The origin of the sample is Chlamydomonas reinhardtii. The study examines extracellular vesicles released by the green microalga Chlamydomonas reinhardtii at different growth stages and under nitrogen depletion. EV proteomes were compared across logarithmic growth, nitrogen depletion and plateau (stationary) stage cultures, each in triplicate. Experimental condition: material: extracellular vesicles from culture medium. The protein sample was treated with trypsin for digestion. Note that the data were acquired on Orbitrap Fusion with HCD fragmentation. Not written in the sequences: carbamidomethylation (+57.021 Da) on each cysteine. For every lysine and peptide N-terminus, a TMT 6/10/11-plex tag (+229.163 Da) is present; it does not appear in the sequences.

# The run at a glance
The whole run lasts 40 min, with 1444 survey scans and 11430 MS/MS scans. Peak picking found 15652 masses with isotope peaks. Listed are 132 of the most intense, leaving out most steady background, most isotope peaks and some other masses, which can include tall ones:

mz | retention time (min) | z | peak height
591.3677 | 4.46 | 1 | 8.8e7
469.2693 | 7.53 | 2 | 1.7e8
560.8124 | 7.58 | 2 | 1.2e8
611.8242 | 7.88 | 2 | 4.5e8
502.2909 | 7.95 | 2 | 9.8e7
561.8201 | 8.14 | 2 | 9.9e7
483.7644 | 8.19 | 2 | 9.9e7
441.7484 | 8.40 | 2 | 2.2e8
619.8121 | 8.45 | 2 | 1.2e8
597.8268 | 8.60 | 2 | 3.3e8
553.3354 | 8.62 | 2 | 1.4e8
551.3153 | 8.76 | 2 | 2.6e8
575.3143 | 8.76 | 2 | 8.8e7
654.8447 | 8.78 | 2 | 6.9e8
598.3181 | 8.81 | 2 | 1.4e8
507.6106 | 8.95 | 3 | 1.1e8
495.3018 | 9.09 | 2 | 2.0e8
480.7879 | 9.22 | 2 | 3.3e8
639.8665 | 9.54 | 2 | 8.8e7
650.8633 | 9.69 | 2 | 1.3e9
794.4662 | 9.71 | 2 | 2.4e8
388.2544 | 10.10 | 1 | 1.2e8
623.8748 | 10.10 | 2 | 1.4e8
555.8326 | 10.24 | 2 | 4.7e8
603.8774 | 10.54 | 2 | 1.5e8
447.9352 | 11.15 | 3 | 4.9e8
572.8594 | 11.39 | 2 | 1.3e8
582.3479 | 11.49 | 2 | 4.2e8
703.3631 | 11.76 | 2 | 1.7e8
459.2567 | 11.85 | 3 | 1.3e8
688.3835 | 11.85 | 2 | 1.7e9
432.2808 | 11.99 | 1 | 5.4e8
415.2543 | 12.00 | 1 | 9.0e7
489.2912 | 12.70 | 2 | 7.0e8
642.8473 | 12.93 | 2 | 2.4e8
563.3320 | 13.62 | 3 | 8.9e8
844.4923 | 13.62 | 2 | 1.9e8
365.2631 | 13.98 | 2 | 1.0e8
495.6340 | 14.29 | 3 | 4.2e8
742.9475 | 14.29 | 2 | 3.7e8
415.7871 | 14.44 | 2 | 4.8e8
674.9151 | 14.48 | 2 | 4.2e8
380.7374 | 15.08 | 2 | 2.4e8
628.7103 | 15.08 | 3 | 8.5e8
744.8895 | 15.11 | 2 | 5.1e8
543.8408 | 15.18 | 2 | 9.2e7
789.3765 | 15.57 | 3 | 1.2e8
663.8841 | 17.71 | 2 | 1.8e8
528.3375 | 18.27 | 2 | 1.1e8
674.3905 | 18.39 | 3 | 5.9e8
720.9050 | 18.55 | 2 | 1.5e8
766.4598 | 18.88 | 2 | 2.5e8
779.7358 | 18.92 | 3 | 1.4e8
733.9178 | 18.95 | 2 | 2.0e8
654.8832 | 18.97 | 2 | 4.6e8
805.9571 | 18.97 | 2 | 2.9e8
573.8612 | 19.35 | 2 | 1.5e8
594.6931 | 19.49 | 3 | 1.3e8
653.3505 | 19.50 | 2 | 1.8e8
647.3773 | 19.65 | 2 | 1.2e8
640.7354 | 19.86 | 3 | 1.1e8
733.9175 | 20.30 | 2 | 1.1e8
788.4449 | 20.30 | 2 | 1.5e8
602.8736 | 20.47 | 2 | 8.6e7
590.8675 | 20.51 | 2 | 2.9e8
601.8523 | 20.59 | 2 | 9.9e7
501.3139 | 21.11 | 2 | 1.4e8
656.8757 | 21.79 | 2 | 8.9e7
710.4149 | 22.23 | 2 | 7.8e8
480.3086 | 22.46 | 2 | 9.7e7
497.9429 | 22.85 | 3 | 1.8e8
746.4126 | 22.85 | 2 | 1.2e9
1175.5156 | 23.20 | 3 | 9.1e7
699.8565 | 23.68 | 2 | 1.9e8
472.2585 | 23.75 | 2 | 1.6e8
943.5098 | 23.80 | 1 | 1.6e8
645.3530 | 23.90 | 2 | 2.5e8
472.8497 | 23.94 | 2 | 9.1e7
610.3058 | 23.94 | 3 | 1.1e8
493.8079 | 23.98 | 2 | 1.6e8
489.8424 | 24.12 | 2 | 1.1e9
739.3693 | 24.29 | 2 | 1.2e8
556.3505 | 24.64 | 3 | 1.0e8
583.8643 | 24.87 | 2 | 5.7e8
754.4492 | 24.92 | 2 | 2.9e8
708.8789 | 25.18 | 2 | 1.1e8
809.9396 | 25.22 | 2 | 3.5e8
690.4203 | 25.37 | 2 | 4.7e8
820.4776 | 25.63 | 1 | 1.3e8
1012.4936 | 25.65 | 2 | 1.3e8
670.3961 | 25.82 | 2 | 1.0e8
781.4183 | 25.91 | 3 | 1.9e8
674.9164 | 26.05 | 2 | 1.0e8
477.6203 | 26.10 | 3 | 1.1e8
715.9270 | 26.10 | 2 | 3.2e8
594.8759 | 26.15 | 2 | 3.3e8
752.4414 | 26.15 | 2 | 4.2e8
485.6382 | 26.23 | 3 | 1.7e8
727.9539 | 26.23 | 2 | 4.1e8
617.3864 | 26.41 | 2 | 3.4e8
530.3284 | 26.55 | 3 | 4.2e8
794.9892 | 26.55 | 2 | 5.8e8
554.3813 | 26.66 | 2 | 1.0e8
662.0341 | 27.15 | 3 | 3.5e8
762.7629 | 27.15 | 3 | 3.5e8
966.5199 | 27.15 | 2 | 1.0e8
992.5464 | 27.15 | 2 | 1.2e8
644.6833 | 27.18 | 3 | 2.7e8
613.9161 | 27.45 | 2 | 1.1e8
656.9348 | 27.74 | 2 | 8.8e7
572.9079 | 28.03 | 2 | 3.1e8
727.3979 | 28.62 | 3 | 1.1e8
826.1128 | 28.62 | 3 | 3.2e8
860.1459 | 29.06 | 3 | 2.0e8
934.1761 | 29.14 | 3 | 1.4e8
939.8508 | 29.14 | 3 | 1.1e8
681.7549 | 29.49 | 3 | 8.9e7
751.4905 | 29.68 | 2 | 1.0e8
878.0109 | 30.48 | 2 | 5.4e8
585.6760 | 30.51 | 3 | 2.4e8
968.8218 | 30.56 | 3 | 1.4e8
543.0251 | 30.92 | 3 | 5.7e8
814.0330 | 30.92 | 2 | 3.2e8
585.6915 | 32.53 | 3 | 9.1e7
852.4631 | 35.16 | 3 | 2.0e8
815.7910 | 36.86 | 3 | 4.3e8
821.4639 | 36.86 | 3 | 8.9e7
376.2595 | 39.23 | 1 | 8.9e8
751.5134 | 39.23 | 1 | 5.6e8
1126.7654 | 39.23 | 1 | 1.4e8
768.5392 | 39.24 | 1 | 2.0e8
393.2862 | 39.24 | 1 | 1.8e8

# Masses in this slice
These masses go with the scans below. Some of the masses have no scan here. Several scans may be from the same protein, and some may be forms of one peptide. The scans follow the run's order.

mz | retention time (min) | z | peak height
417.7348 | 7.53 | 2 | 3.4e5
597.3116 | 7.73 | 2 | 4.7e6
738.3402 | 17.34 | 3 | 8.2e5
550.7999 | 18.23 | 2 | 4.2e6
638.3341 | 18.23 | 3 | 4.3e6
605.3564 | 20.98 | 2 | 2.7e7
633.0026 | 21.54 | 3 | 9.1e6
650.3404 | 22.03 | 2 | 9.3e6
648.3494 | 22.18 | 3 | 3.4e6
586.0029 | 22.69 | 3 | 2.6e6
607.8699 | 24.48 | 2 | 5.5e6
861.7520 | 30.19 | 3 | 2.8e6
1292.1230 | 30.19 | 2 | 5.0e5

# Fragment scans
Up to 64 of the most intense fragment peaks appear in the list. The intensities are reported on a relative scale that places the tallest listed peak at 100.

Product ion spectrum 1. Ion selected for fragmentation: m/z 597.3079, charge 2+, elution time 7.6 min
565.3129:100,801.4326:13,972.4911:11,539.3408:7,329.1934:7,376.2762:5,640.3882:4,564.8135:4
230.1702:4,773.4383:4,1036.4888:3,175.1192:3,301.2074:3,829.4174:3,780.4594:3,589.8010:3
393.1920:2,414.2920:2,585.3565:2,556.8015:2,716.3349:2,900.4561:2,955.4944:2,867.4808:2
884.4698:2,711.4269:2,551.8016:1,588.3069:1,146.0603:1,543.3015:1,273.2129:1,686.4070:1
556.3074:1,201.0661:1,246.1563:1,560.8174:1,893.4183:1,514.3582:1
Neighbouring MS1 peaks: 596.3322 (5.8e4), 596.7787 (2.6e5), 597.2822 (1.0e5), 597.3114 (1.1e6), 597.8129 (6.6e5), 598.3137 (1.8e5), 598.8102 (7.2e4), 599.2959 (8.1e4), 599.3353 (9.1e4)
Match: ALGNTDM[Oxidation]AR 90%
Source protein: Uncharacterized protein (CHLRE_16g691450v5, A0A2K3CSK3)
Ion assignments:
565.3129:100 "prec-CH4SO^2",801.4326:13 "b6",972.4911:11 "?",539.3408:7 "?",329.1934:7 "y3-CH4SO",376.2762:5 "?",640.3882:4 "?",564.8135:4 "?"
230.1702:4 "whole tag",773.4383:4 "a6",1036.4888:3 "?",175.1192:3 "y1",301.2074:3 "b1",829.4174:3 "y8-CH4SO",780.4594:3 "?",589.8010:3 "?"
393.1920:2 "y3",414.2920:2 "b2",585.3565:2 "b4",556.8015:2 "?",716.3349:2 "y7-CH4SO",900.4561:2 "?",955.4944:2 "?",867.4808:2 "?"
884.4698:2 "b7-CH4SO",711.4269:2 "?",551.8016:1 "?",588.3069:1 "prec-H2O^2",146.0603:1 "?",543.3015:1 "?",273.2129:1 "a1",686.4070:1 "b5"
556.3074:1 "?",201.0661:1 "?",246.1563:1 "y2",560.8174:1 "?",893.4183:1 "y8",514.3582:1 "?"

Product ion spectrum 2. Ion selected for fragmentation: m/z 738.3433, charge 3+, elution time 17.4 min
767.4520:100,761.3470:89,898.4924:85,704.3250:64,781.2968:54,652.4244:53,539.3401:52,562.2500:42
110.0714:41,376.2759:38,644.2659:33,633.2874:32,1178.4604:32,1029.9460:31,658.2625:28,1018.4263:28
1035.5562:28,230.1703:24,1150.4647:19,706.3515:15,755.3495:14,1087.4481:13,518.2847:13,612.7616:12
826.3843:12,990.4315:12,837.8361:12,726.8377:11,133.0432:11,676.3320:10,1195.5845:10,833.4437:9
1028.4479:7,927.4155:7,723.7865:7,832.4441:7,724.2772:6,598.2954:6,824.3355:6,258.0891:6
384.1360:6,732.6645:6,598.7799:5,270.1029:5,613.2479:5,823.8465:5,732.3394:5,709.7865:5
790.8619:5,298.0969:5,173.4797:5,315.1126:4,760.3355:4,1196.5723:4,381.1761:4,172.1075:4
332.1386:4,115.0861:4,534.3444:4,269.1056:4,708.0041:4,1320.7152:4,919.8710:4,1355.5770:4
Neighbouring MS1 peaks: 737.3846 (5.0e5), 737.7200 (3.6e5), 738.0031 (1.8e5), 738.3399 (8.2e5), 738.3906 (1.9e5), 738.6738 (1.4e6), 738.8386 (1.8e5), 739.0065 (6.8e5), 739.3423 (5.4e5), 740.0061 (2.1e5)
Match: GCDAAGPCCHMDLYK 90%
Source protein: Pherophorin domain-containing protein (CHLRE_01g047265v5, A0A2K3E7T6)
Ion assignments:
767.4520:100 "y4",761.3470:89 "b6",898.4924:85 "y5",704.3250:64 "b5",781.2968:54 "b12^2",652.4244:53 "y3",539.3401:52 "y2",562.2500:42 "b3"
110.0714:41 "Imm-H",376.2759:38 "y1",644.2659:33 "?",633.2874:32 "b4",1178.4604:32 "b9",1029.9460:31 "?",658.2625:28 "b10^2",1018.4263:28 "b8"
1035.5562:28 "y6",230.1703:24 "whole tag",1150.4647:19 "a9",706.3515:15 "?",755.3495:14 "y10^2",1087.4481:13 "?",518.2847:13 "y6^2",612.7616:12 "?"
826.3843:12 "y12^2",990.4315:12 "a8",837.8361:12 "b13^2",726.8377:11 "y9^2",133.0432:11 "Imm-C(cam)",676.3320:10 "a5",1195.5845:10 "y7",833.4437:9 "?"
1028.4479:7 "?",927.4155:7 "?",723.7865:7 "b11^2",832.4441:7 "?",724.2772:6 "?",598.2954:6 "y7^2",824.3355:6 "?",258.0891:6 "internal PC"
384.1360:6 "internal HMD",732.6645:6 "prec-NH3^3",598.7799:5 "?",270.1029:5 "internal CH-CO",613.2479:5 "?",823.8465:5 "?",732.3394:5 "prec-H2O^3",709.7865:5 "?"
790.8619:5 "y11^2",298.0969:5 "internal CH",173.4797:5 "?",315.1126:4 "internal GPC",760.3355:4 "?",1196.5723:4 "?",381.1761:4 "?",172.1075:4 "?"
332.1386:4 "?",115.0861:4 "?",534.3444:4 "?",269.1056:4 "internal HM",708.0041:4 "?",1320.7152:4 "?",919.8710:4 "?",1355.5770:4 "?"

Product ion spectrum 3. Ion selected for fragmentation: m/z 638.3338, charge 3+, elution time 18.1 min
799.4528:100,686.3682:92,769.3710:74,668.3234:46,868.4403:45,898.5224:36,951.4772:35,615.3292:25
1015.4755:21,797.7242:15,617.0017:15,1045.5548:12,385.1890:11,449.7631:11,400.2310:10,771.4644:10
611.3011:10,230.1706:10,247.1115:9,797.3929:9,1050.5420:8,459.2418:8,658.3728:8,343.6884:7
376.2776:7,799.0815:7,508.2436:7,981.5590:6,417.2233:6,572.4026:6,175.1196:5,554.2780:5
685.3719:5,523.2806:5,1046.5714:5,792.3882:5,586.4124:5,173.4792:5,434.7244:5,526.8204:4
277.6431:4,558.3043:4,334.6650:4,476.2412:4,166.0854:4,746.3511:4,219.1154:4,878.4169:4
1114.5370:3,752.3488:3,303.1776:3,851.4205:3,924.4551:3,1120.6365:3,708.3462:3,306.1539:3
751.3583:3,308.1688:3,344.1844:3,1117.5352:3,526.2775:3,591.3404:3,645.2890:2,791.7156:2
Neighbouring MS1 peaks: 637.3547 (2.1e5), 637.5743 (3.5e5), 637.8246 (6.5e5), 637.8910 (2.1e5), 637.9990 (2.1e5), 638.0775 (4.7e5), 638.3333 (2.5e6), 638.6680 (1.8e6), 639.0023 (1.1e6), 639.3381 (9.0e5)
Match: NDVGALVM[Oxidation]VTGGHNAGR 99%
Source protein: 40S ribosomal protein S4 (CHLRE_06g308250v5, A8IMP6)
Ion assignments:
799.4528:100 "b6",686.3682:92 "b5",769.3710:74 "y8",668.3234:46 "y7",868.4403:45 "y9",898.5224:36 "b7",951.4772:35 "y10-CH4SO",615.3292:25 "b4"
1015.4755:21 "y10",797.7242:15 "?",617.0017:15 "prec-CH4SO^3",1045.5548:12 "b8",385.1890:11 "y8^2",449.7631:11 "?",400.2310:10 "?",771.4644:10 "?"
611.3011:10 "y6",230.1706:10 "whole tag",247.1115:9 "internal VM[Oxidation]",797.3929:9 "b14-NH3^2",1050.5420:8 "y11-CH4SO",459.2418:8 "b2",658.3728:8 "a5",343.6884:7 "?"
376.2776:7 "?",799.0815:7 "?",508.2436:7 "y10^2",981.5590:6 "b8-CH4SO",417.2233:6 "y4",572.4026:6 "?",175.1196:5 "y1",554.2780:5 "y5"
685.3719:5 "?",523.2806:5 "?",1046.5714:5 "?",792.3882:5 "?",586.4124:5 "?",173.4792:5 "?",434.7244:5 "y9^2",526.8204:4 "?"
277.6431:4 "y5^2",558.3043:4 "b3",334.6650:4 "y7^2",476.2412:4 "y10-CH4SO^2",166.0854:4 "?",746.3511:4 "?",219.1154:4 "internal VM[Oxidation]-CO",878.4169:4 "?"
1114.5370:3 "y11",752.3488:3 "y8-NH3",303.1776:3 "y3",851.4205:3 "y9-NH3",924.4551:3 "?",1120.6365:3 "?",708.3462:3 "?",306.1539:3 "y6^2"
751.3583:3 "y8-H2O",308.1688:3 "?",344.1844:3 "?",1117.5352:3 "?",526.2775:3 "?",591.3404:3 "?",645.2890:2 "?",791.7156:2 "?"

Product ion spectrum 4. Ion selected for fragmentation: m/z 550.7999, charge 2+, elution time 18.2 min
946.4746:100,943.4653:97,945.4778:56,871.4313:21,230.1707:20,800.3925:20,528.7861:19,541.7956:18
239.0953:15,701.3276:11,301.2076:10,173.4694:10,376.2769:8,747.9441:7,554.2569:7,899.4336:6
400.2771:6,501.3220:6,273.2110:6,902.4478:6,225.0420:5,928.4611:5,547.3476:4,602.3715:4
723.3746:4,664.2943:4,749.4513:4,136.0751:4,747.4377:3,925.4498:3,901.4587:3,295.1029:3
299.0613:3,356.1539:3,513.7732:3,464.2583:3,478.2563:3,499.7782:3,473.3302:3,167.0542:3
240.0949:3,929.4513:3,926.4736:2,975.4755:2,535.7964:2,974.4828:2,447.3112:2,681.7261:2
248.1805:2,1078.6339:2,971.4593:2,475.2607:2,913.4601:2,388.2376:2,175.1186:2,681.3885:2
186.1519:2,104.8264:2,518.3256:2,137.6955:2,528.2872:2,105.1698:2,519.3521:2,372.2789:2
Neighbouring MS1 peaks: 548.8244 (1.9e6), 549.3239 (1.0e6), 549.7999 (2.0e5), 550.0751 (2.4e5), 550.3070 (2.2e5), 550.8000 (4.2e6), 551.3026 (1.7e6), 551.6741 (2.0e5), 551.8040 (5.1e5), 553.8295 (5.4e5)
Match: no reliable match

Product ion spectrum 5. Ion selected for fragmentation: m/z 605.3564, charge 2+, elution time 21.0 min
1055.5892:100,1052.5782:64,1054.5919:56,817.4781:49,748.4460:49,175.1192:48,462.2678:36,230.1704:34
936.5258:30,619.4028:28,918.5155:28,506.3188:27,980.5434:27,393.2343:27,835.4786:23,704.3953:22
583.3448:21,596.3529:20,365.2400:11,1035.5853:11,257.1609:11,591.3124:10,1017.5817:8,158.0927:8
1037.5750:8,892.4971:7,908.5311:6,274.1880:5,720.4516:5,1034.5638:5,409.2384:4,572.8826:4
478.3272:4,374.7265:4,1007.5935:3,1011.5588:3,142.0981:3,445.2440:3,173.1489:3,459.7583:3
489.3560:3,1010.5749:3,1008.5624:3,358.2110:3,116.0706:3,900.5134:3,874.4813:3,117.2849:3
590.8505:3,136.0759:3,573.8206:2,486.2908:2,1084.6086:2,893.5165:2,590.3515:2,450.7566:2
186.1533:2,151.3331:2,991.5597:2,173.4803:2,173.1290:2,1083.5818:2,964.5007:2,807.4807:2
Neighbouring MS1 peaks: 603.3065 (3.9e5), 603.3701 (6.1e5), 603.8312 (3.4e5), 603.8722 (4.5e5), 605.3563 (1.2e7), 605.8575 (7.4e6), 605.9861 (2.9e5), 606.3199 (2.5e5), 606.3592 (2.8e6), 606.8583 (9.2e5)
Match: YLLESTVR 99%
Source protein: Pherophorin domain-containing protein (CHLRE_01g047265v5, A0A2K3E7T6)
Ion assignments:
1055.5892:100 "?",1052.5782:64 "?",1054.5919:56 "?",817.4781:49 "y7",748.4460:49 "b4",175.1192:48 "y1",462.2678:36 "y4",230.1704:34 "whole tag"
936.5258:30 "b6",619.4028:28 "b3",918.5155:28 "b6-H2O",506.3188:27 "b2",980.5434:27 "?",393.2343:27 "b1",835.4786:23 "b5",704.3953:22 "y6"
583.3448:21 "?",596.3529:20 "prec-H2O^2",365.2400:11 "a1",1035.5853:11 "b7",257.1609:11 "y2-NH3",591.3124:10 "y5",1017.5817:8 "b7-H2O",158.0927:8 "y1-NH3"
1037.5750:8 "?",892.4971:7 "?",908.5311:6 "a6",274.1880:5 "y2",720.4516:5 "a4",1034.5638:5 "?",409.2384:4 "?",572.8826:4 "?"
478.3272:4 "a2",374.7265:4 "?",1007.5935:3 "a7",1011.5588:3 "?",142.0981:3 "?",445.2440:3 "y4-NH3",173.1489:3 "?",459.7583:3 "?"
489.3560:3 "?",1010.5749:3 "?",1008.5624:3 "?",358.2110:3 "y3-NH3",116.0706:3 "?",900.5134:3 "?",874.4813:3 "?",117.2849:3 "?"
590.8505:3 "?",136.0759:3 "Imm-Y",573.8206:2 "?",486.2908:2 "?",1084.6086:2 "?",893.5165:2 "?",590.3515:2 "?",450.7566:2 "?"
186.1533:2 "?",151.3331:2 "?",991.5597:2 "?",173.4803:2 "?",173.1290:2 "?",1083.5818:2 "?",964.5007:2 "?",807.4807:2 "a5"

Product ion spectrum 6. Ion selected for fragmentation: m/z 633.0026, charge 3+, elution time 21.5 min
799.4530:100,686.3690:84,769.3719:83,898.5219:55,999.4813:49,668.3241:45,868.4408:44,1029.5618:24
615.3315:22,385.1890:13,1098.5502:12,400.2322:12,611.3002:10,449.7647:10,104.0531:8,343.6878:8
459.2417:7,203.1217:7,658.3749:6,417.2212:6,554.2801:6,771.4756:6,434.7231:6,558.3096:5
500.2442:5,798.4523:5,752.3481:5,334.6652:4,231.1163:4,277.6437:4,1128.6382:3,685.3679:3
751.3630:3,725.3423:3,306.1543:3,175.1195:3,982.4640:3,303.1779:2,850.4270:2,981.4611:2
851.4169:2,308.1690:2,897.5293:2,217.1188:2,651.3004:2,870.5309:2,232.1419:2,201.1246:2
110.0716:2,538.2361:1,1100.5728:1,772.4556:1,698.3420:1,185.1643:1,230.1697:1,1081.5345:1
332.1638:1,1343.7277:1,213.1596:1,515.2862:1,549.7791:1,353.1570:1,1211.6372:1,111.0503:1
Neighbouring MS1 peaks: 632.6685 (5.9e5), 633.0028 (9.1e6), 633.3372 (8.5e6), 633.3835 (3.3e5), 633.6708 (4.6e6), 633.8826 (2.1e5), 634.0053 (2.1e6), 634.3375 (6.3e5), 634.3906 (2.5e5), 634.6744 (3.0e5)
Relative to scan 3, this peptide measures about 15.99 Da lighter. Shared peaks include scan 3's y6, y6^2, y7, y7^2, y8, y8^2, y9 and y9^2. Moved by the same mass, divided by the ion's charge: scan 3's b8 to 1029.5618, y10 to 999.4813, y10^2 to 500.2442, y11 to 1098.5502.
Match: NDVGALVMVTGGHNAGR 99%
Source protein: 40S ribosomal protein S4 (CHLRE_06g308250v5, A8IMP6)
Ion assignments:
799.4530:100 "b6",686.3690:84 "b5",769.3719:83 "y8",898.5219:55 "b7",999.4813:49 "y10",668.3241:45 "y7",868.4408:44 "y9",1029.5618:24 "b8"
615.3315:22 "b4",385.1890:13 "y8^2",1098.5502:12 "y11",400.2322:12 "?",611.3002:10 "y6",449.7647:10 "?",104.0531:8 "Imm-M",343.6878:8 "?"
459.2417:7 "b2",203.1217:7 "internal VM-CO",658.3749:6 "a5",417.2212:6 "y4",554.2801:6 "y5",771.4756:6 "?",434.7231:6 "y9^2",558.3096:5 "b3"
500.2442:5 "y10^2",798.4523:5 "?",752.3481:5 "y8-NH3",334.6652:4 "y7^2",231.1163:4 "internal VM",277.6437:4 "y5^2",1128.6382:3 "b9",685.3679:3 "?"
751.3630:3 "y8-H2O",725.3423:3 "?",306.1543:3 "y6^2",175.1195:3 "y1",982.4640:3 "y10-NH3",303.1779:2 "y3",850.4270:2 "y9-H2O",981.4611:2 "?"
851.4169:2 "y9-NH3",308.1690:2 "?",897.5293:2 "?",217.1188:2 "?",651.3004:2 "y7-NH3",870.5309:2 "a7",232.1419:2 "y2",201.1246:2 "internal VT"
110.0716:2 "Imm-H",538.2361:1 "?",1100.5728:1 "?",772.4556:1 "?",698.3420:1 "?",185.1643:1 "internal LV-CO",230.1697:1 "whole tag",1081.5345:1 "?"
332.1638:1 "internal MVT",1343.7277:1 "b12",213.1596:1 "internal LV",515.2862:1 "?",549.7791:1 "y11^2",353.1570:1 "internal TGGH",1211.6372:1 "y12",111.0503:1 "?"

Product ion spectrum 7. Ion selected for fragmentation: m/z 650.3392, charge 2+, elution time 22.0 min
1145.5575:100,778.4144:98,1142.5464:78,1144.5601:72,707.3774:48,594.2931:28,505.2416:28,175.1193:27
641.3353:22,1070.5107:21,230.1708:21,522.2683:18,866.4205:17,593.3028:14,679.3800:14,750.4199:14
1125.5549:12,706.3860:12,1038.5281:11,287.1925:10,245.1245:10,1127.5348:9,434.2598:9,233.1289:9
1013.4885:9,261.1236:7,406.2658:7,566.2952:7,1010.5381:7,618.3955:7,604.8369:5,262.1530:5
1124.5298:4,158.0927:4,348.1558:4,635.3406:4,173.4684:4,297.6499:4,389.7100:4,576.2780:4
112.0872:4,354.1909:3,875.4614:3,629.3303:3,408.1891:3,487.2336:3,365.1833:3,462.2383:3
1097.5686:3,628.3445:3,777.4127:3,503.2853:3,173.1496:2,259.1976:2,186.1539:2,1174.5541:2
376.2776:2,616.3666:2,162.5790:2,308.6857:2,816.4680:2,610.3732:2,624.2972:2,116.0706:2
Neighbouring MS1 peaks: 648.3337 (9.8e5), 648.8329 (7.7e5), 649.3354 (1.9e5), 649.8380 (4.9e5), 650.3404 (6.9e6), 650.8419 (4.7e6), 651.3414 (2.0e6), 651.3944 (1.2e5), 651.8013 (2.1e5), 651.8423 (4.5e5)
Match: GFCLAPYSR 99%
Source protein: Pherophorin domain-containing protein (CHLRE_01g047265v5, A0A2K3E7T6)
Ion assignments:
1145.5575:100 "?",778.4144:98 "b5",1142.5464:78 "?",1144.5601:72 "?",707.3774:48 "b4",594.2931:28 "b3",505.2416:28 "y4-NH3",175.1193:27 "y1"
641.3353:22 "prec-H2O^2",1070.5107:21 "?",230.1708:21 "whole tag",522.2683:18 "y4",866.4205:17 "y7",593.3028:14 "y5",679.3800:14 "a4",750.4199:14 "a5"
1125.5549:12 "b8",706.3860:12 "y6",1038.5281:11 "b7",287.1925:10 "b1",245.1245:10 "y2-NH3",1127.5348:9 "?",434.2598:9 "b2",233.1289:9 "internal PY-CO"
1013.4885:9 "y8",261.1236:7 "internal PY",406.2658:7 "a2",566.2952:7 "a3",1010.5381:7 "a7",618.3955:7 "?",604.8369:5 "?",262.1530:5 "y2"
1124.5298:4 "?",158.0927:4 "y1-NH3",348.1558:4 "internal PYS",635.3406:4 "?",173.4684:4 "?",297.6499:4 "?",389.7100:4 "?",576.2780:4 "b3-H2O"
112.0872:4 "Imm-R-NH3",354.1909:3 "?",875.4614:3 "b6",629.3303:3 "?",408.1891:3 "y3-NH3",487.2336:3 "?",365.1833:3 "?",462.2383:3 "?"
1097.5686:3 "a8",628.3445:3 "?",777.4127:3 "?",503.2853:3 "?",173.1496:2 "?",259.1976:2 "a1",186.1539:2 "?",1174.5541:2 "?"
376.2776:2 "?",616.3666:2 "?",162.5790:2 "?",308.6857:2 "?",816.4680:2 "?",610.3732:2 "?",624.2972:2 "?",116.0706:2 "?"

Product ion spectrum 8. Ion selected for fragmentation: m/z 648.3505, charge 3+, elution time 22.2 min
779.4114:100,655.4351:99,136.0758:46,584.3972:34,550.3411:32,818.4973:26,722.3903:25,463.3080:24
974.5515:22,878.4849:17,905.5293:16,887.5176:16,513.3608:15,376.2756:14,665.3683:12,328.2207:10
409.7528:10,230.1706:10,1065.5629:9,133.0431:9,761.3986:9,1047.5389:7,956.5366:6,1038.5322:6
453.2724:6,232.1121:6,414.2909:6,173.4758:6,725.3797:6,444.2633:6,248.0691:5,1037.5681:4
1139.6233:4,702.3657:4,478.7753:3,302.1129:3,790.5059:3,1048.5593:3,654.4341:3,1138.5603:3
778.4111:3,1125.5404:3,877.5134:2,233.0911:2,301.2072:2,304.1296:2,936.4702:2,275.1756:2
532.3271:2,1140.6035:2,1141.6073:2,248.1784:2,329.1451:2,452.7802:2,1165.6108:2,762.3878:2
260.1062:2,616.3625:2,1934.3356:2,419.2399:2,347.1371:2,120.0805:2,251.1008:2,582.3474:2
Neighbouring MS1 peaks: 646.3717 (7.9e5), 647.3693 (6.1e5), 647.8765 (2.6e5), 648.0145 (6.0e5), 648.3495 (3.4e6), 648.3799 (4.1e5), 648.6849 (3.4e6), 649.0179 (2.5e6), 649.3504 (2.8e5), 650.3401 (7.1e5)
Match: ALVAAYSCVGGDSSK 99%
Source protein: Uncharacterized protein (CHLRE_16g691450v5, A0A2K3CSK3)
Ion assignments:
779.4114:100 "y6",655.4351:99 "b5",136.0758:46 "Imm-Y",584.3972:34 "b4",550.3411:32 "y3",818.4973:26 "b6",722.3903:25 "y5",463.3080:24 "y2"
974.5515:22 "?",878.4849:17 "y7",905.5293:16 "b7",887.5176:16 "b7-H2O",513.3608:15 "b3",376.2756:14 "y1",665.3683:12 "y4",328.2207:10 "?"
409.7528:10 "?",230.1706:10 "whole tag",1065.5629:9 "b8",133.0431:9 "Imm-C(cam)",761.3986:9 "y6-H2O",1047.5389:7 "?",956.5366:6 "?",1038.5322:6 "?"
453.2724:6 "?",232.1121:6 "internal CV-CO",414.2909:6 "b2",173.4758:6 "?",725.3797:6 "?",444.2633:6 "?",248.0691:5 "internal SC",1037.5681:4 "a8"
1139.6233:4 "?",702.3657:4 "?",478.7753:3 "?",302.1129:3 "?",790.5059:3 "a6",1048.5593:3 "?",654.4341:3 "?",1138.5603:3 "?"
778.4111:3 "?",1125.5404:3 "y9",877.5134:2 "?",233.0911:2 "internal YS-H2O",301.2072:2 "b1",304.1296:2 "?",936.4702:2 "?",275.1756:2 "?"
532.3271:2 "y3-H2O",1140.6035:2 "?",1141.6073:2 "?",248.1784:2 "?",329.1451:2 "internal VGGD",452.7802:2 "?",1165.6108:2 "?",762.3878:2 "y6-NH3"
260.1062:2 "internal CV",616.3625:2 "?",1934.3356:2 "?",419.2399:2 "?",347.1371:2 "internal SCV",120.0805:2 "?",251.1008:2 "internal YS",582.3474:2 "?"

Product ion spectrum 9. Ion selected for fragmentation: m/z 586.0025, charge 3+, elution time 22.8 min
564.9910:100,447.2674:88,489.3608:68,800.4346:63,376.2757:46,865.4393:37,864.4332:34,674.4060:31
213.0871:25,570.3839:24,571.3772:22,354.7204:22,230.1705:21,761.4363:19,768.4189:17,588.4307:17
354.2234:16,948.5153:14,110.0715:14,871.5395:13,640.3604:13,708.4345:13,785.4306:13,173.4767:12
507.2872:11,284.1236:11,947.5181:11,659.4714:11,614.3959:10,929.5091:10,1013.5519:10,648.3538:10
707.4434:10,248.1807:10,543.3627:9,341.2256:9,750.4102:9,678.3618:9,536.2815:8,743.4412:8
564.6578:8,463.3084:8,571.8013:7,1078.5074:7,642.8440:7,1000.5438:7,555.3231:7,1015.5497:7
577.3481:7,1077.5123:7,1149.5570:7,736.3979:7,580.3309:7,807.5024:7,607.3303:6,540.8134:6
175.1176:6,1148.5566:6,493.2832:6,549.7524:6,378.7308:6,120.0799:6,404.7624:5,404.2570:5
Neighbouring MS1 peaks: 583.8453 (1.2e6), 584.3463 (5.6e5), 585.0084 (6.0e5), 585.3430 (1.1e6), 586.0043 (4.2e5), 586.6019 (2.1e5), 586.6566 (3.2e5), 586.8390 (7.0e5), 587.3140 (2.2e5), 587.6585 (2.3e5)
Match: RGEALAGEEAAALLR 90%
Source protein: Uncharacterized protein (CHLRE_01g009500v5, A0A2K3E5B6)
Ion assignments:
564.9910:100 "?",447.2674:88 "?",489.3608:68 "?",800.4346:63 "?",376.2757:46 "?",865.4393:37 "?",864.4332:34 "?",674.4060:31 "?"
213.0871:25 "?",570.3839:24 "?",571.3772:22 "?",354.7204:22 "?",230.1705:21 "whole tag",761.4363:19 "?",768.4189:17 "?",588.4307:17 "?"
354.2234:16 "?",948.5153:14 "?",110.0715:14 "?",871.5395:13 "?",640.3604:13 "?",708.4345:13 "?",785.4306:13 "?",173.4767:12 "?"
507.2872:11 "b8^2",284.1236:11 "?",947.5181:11 "?",659.4714:11 "?",614.3959:10 "y6",929.5091:10 "y9",1013.5519:10 "b8",648.3538:10 "y13-H2O^2"
707.4434:10 "?",248.1807:10 "?",543.3627:9 "y5",341.2256:9 "?",750.4102:9 "?",678.3618:9 "b12^2",536.2815:8 "?",743.4412:8 "y7"
564.6578:8 "?",463.3084:8 "?",571.8013:7 "b9^2",1078.5074:7 "?",642.8440:7 "b11^2",1000.5438:7 "y10",555.3231:7 "?",1015.5497:7 "?"
577.3481:7 "?",1077.5123:7 "?",1149.5570:7 "?",736.3979:7 "?",580.3309:7 "prec-NH3^3",807.5024:7 "?",607.3303:6 "b10^2",540.8134:6 "?"
175.1176:6 "y1",1148.5566:6 "?",493.2832:6 "?",549.7524:6 "?",378.7308:6 "b5^2",120.0799:6 "?",404.7624:5 "?",404.2570:5 "?"
Likely also present: ILNHVWSPNSK, charge 3, m/z 585.01; its peaks: y1 = 376.2757 | y2 = 463.3084 | b3 = 570.3839 | y3 = 577.3481 | y4 = 674.4060 | b4 = 707.4434 | y5 = 761.4363 | y6 = 947.5181

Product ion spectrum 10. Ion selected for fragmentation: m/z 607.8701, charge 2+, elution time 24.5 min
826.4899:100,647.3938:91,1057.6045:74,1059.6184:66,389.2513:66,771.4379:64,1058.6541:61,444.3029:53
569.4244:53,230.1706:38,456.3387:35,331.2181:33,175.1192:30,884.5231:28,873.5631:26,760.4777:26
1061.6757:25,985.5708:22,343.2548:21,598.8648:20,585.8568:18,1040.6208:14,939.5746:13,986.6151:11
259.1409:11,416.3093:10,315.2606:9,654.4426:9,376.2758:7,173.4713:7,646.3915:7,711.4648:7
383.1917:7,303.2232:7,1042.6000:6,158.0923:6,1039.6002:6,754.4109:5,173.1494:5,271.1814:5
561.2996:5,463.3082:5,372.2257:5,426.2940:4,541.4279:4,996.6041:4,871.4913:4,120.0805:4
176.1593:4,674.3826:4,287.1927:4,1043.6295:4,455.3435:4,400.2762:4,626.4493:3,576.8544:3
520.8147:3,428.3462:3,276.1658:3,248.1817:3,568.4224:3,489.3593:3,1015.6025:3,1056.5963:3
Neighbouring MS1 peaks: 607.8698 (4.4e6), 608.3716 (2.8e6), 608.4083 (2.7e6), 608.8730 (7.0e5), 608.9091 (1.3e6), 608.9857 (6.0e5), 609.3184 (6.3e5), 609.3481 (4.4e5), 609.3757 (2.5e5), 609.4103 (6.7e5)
Match: TLPLGDLTR 99%
Source protein: Pherophorin domain-containing protein (CHLRE_01g047265v5, A0A2K3E7T6)
Ion assignments:
826.4899:100 "b6",647.3938:91 "?",1057.6045:74 "?",1059.6184:66 "?",389.2513:66 "y3",771.4379:64 "y7",1058.6541:61 "?",444.3029:53 "b2"
569.4244:53 "?",230.1706:38 "whole tag",456.3387:35 "?",331.2181:33 "b1",175.1192:30 "y1",884.5231:28 "y8",873.5631:26 "?",760.4777:26 "?"
1061.6757:25 "?",985.5708:22 "?",343.2548:21 "?",598.8648:20 "prec-H2O^2",585.8568:18 "?",1040.6208:14 "b8",939.5746:13 "b7",986.6151:11 "?"
259.1409:11 "y2-NH3",416.3093:10 "a2",315.2606:9 "?",654.4426:9 "b4",376.2758:7 "?",173.4713:7 "?",646.3915:7 "?",711.4648:7 "b5"
383.1917:7 "internal PLGD",303.2232:7 "a1",1042.6000:6 "?",158.0923:6 "y1-NH3",1039.6002:6 "?",754.4109:5 "y7-NH3",173.1494:5 "?",271.1814:5 "?"
561.2996:5 "y5",463.3082:5 "?",372.2257:5 "y3-NH3",426.2940:4 "b2-H2O",541.4279:4 "?",996.6041:4 "?",871.4913:4 "?",120.0805:4 "?"
176.1593:4 "?",674.3826:4 "y6",287.1927:4 "?",1043.6295:4 "?",455.3435:4 "?",400.2762:4 "?",626.4493:3 "a4",576.8544:3 "?"
520.8147:3 "?",428.3462:3 "?",276.1658:3 "y2",248.1817:3 "?",568.4224:3 "?",489.3593:3 "?",1015.6025:3 "?",1056.5963:3 "?"

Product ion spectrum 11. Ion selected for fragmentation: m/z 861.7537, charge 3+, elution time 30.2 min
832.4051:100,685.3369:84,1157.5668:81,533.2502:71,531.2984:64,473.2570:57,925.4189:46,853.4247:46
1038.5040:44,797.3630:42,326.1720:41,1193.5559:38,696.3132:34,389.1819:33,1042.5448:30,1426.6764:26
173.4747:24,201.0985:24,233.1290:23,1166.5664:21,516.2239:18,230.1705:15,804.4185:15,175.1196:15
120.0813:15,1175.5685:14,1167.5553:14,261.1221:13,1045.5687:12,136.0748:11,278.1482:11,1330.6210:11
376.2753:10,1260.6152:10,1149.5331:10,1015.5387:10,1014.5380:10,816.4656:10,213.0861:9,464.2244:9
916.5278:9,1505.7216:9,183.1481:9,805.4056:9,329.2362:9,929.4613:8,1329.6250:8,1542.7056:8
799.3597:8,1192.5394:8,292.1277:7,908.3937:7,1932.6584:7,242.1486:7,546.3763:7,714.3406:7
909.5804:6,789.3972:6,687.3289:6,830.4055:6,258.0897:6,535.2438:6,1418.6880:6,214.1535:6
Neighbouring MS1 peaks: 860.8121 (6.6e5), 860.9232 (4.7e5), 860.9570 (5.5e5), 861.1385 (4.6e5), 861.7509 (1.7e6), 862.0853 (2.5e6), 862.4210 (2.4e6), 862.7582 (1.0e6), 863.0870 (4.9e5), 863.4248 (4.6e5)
Match: QDPDFPIDPYQLQTYPCTR 99%
Source protein: Pherophorin domain-containing protein (CHLRE_01g047265v5, A0A2K3E7T6)
Ion assignments:
832.4051:100 "b5",685.3369:84 "b4",1157.5668:81 "b8",533.2502:71 "y4",531.2984:64 "?",473.2570:57 "b2",925.4189:46 "y7",853.4247:46 "?"
1038.5040:44 "y8",797.3630:42 "y6",326.1720:41 "internal PID",1193.5559:38 "?",696.3132:34 "y5",389.1819:33 "internal PYQ",1042.5448:30 "b7",1426.6764:26 "y11"
173.4747:24 "?",201.0985:24 "?",233.1290:23 "internal PY-CO",1166.5664:21 "y9",516.2239:18 "y4-NH3",230.1705:15 "whole tag",804.4185:15 "?",175.1196:15 "y1"
120.0813:15 "Imm-F",1175.5685:14 "?",1167.5553:14 "?",261.1221:13 "internal PY",1045.5687:12 "?",136.0748:11 "Imm-Y",278.1482:11 "?",1330.6210:11 "y10 iso1"
376.2753:10 "?",1260.6152:10 "?",1149.5331:10 "y9-NH3",1015.5387:10 "?",1014.5380:10 "?",816.4656:10 "?",213.0861:9 "internal DP",464.2244:9 "?"
916.5278:9 "?",1505.7216:9 "?",183.1481:9 "?",805.4056:9 "?",329.2362:9 "?",929.4613:8 "b6",1329.6250:8 "y10",1542.7056:8 "?"
799.3597:8 "?",1192.5394:8 "?",292.1277:7 "internal YQ",908.3937:7 "y7-NH3",1932.6584:7 "?",242.1486:7 "internal QL",546.3763:7 "?",714.3406:7 "?"
909.5804:6 "?",789.3972:6 "?",687.3289:6 "?",830.4055:6 "?",258.0897:6 "internal PC",535.2438:6 "?",1418.6880:6 "?",214.1535:6 "internal QL-CO"

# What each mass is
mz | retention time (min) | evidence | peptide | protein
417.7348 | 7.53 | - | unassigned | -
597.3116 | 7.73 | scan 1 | ALGNTDM[Oxidation]AR | Uncharacterized protein (A0A2K3CSK3)
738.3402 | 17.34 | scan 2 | GCDAAGPCCHMDLYK | Pherophorin domain-containing protein (A0A2K3E7T6)
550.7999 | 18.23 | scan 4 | unassigned | -
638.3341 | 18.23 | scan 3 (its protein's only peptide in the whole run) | NDVGALVM[Oxidation]VTGGHNAGR | 40S ribosomal protein S4 (A8IMP6) (rests on one peptide)
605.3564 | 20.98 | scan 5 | YLLESTVR | Pherophorin domain-containing protein (A0A2K3E7T6)
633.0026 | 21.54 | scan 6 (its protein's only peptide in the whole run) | NDVGALVMVTGGHNAGR | 40S ribosomal protein S4 (A8IMP6) (rests on one peptide)
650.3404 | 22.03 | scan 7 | GFCLAPYSR | Pherophorin domain-containing protein (A0A2K3E7T6)
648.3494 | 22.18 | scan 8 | ALVAAYSCVGGDSSK | Uncharacterized protein (A0A2K3CSK3)
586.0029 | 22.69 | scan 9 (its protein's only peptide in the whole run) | RGEALAGEEAAALLR | Uncharacterized protein (A0A2K3E5B6) (rests on one peptide)
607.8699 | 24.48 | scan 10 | TLPLGDLTR | Pherophorin domain-containing protein (A0A2K3E7T6)
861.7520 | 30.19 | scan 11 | QDPDFPIDPYQLQTYPCTR | Pherophorin domain-containing protein (A0A2K3E7T6)
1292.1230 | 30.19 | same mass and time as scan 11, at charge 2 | QDPDFPIDPYQLQTYPCTR | Pherophorin domain-containing protein (A0A2K3E7T6)

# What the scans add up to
- Scans 1 and 8: 2 peptides of Uncharacterized protein (CHLRE_16g691450v5, A0A2K3CSK3). These scans cover residues 525-539 and 623-631 of its 680 residues.
- Scans 2, 5, 7, 10 and 11: 5 peptides of Pherophorin domain-containing protein (CHLRE_01g047265v5, A0A2K3E7T6). These scans cover residues 182-200, 210-218, 438-446, 496-503 and 1126-1140 of its 1294 residues.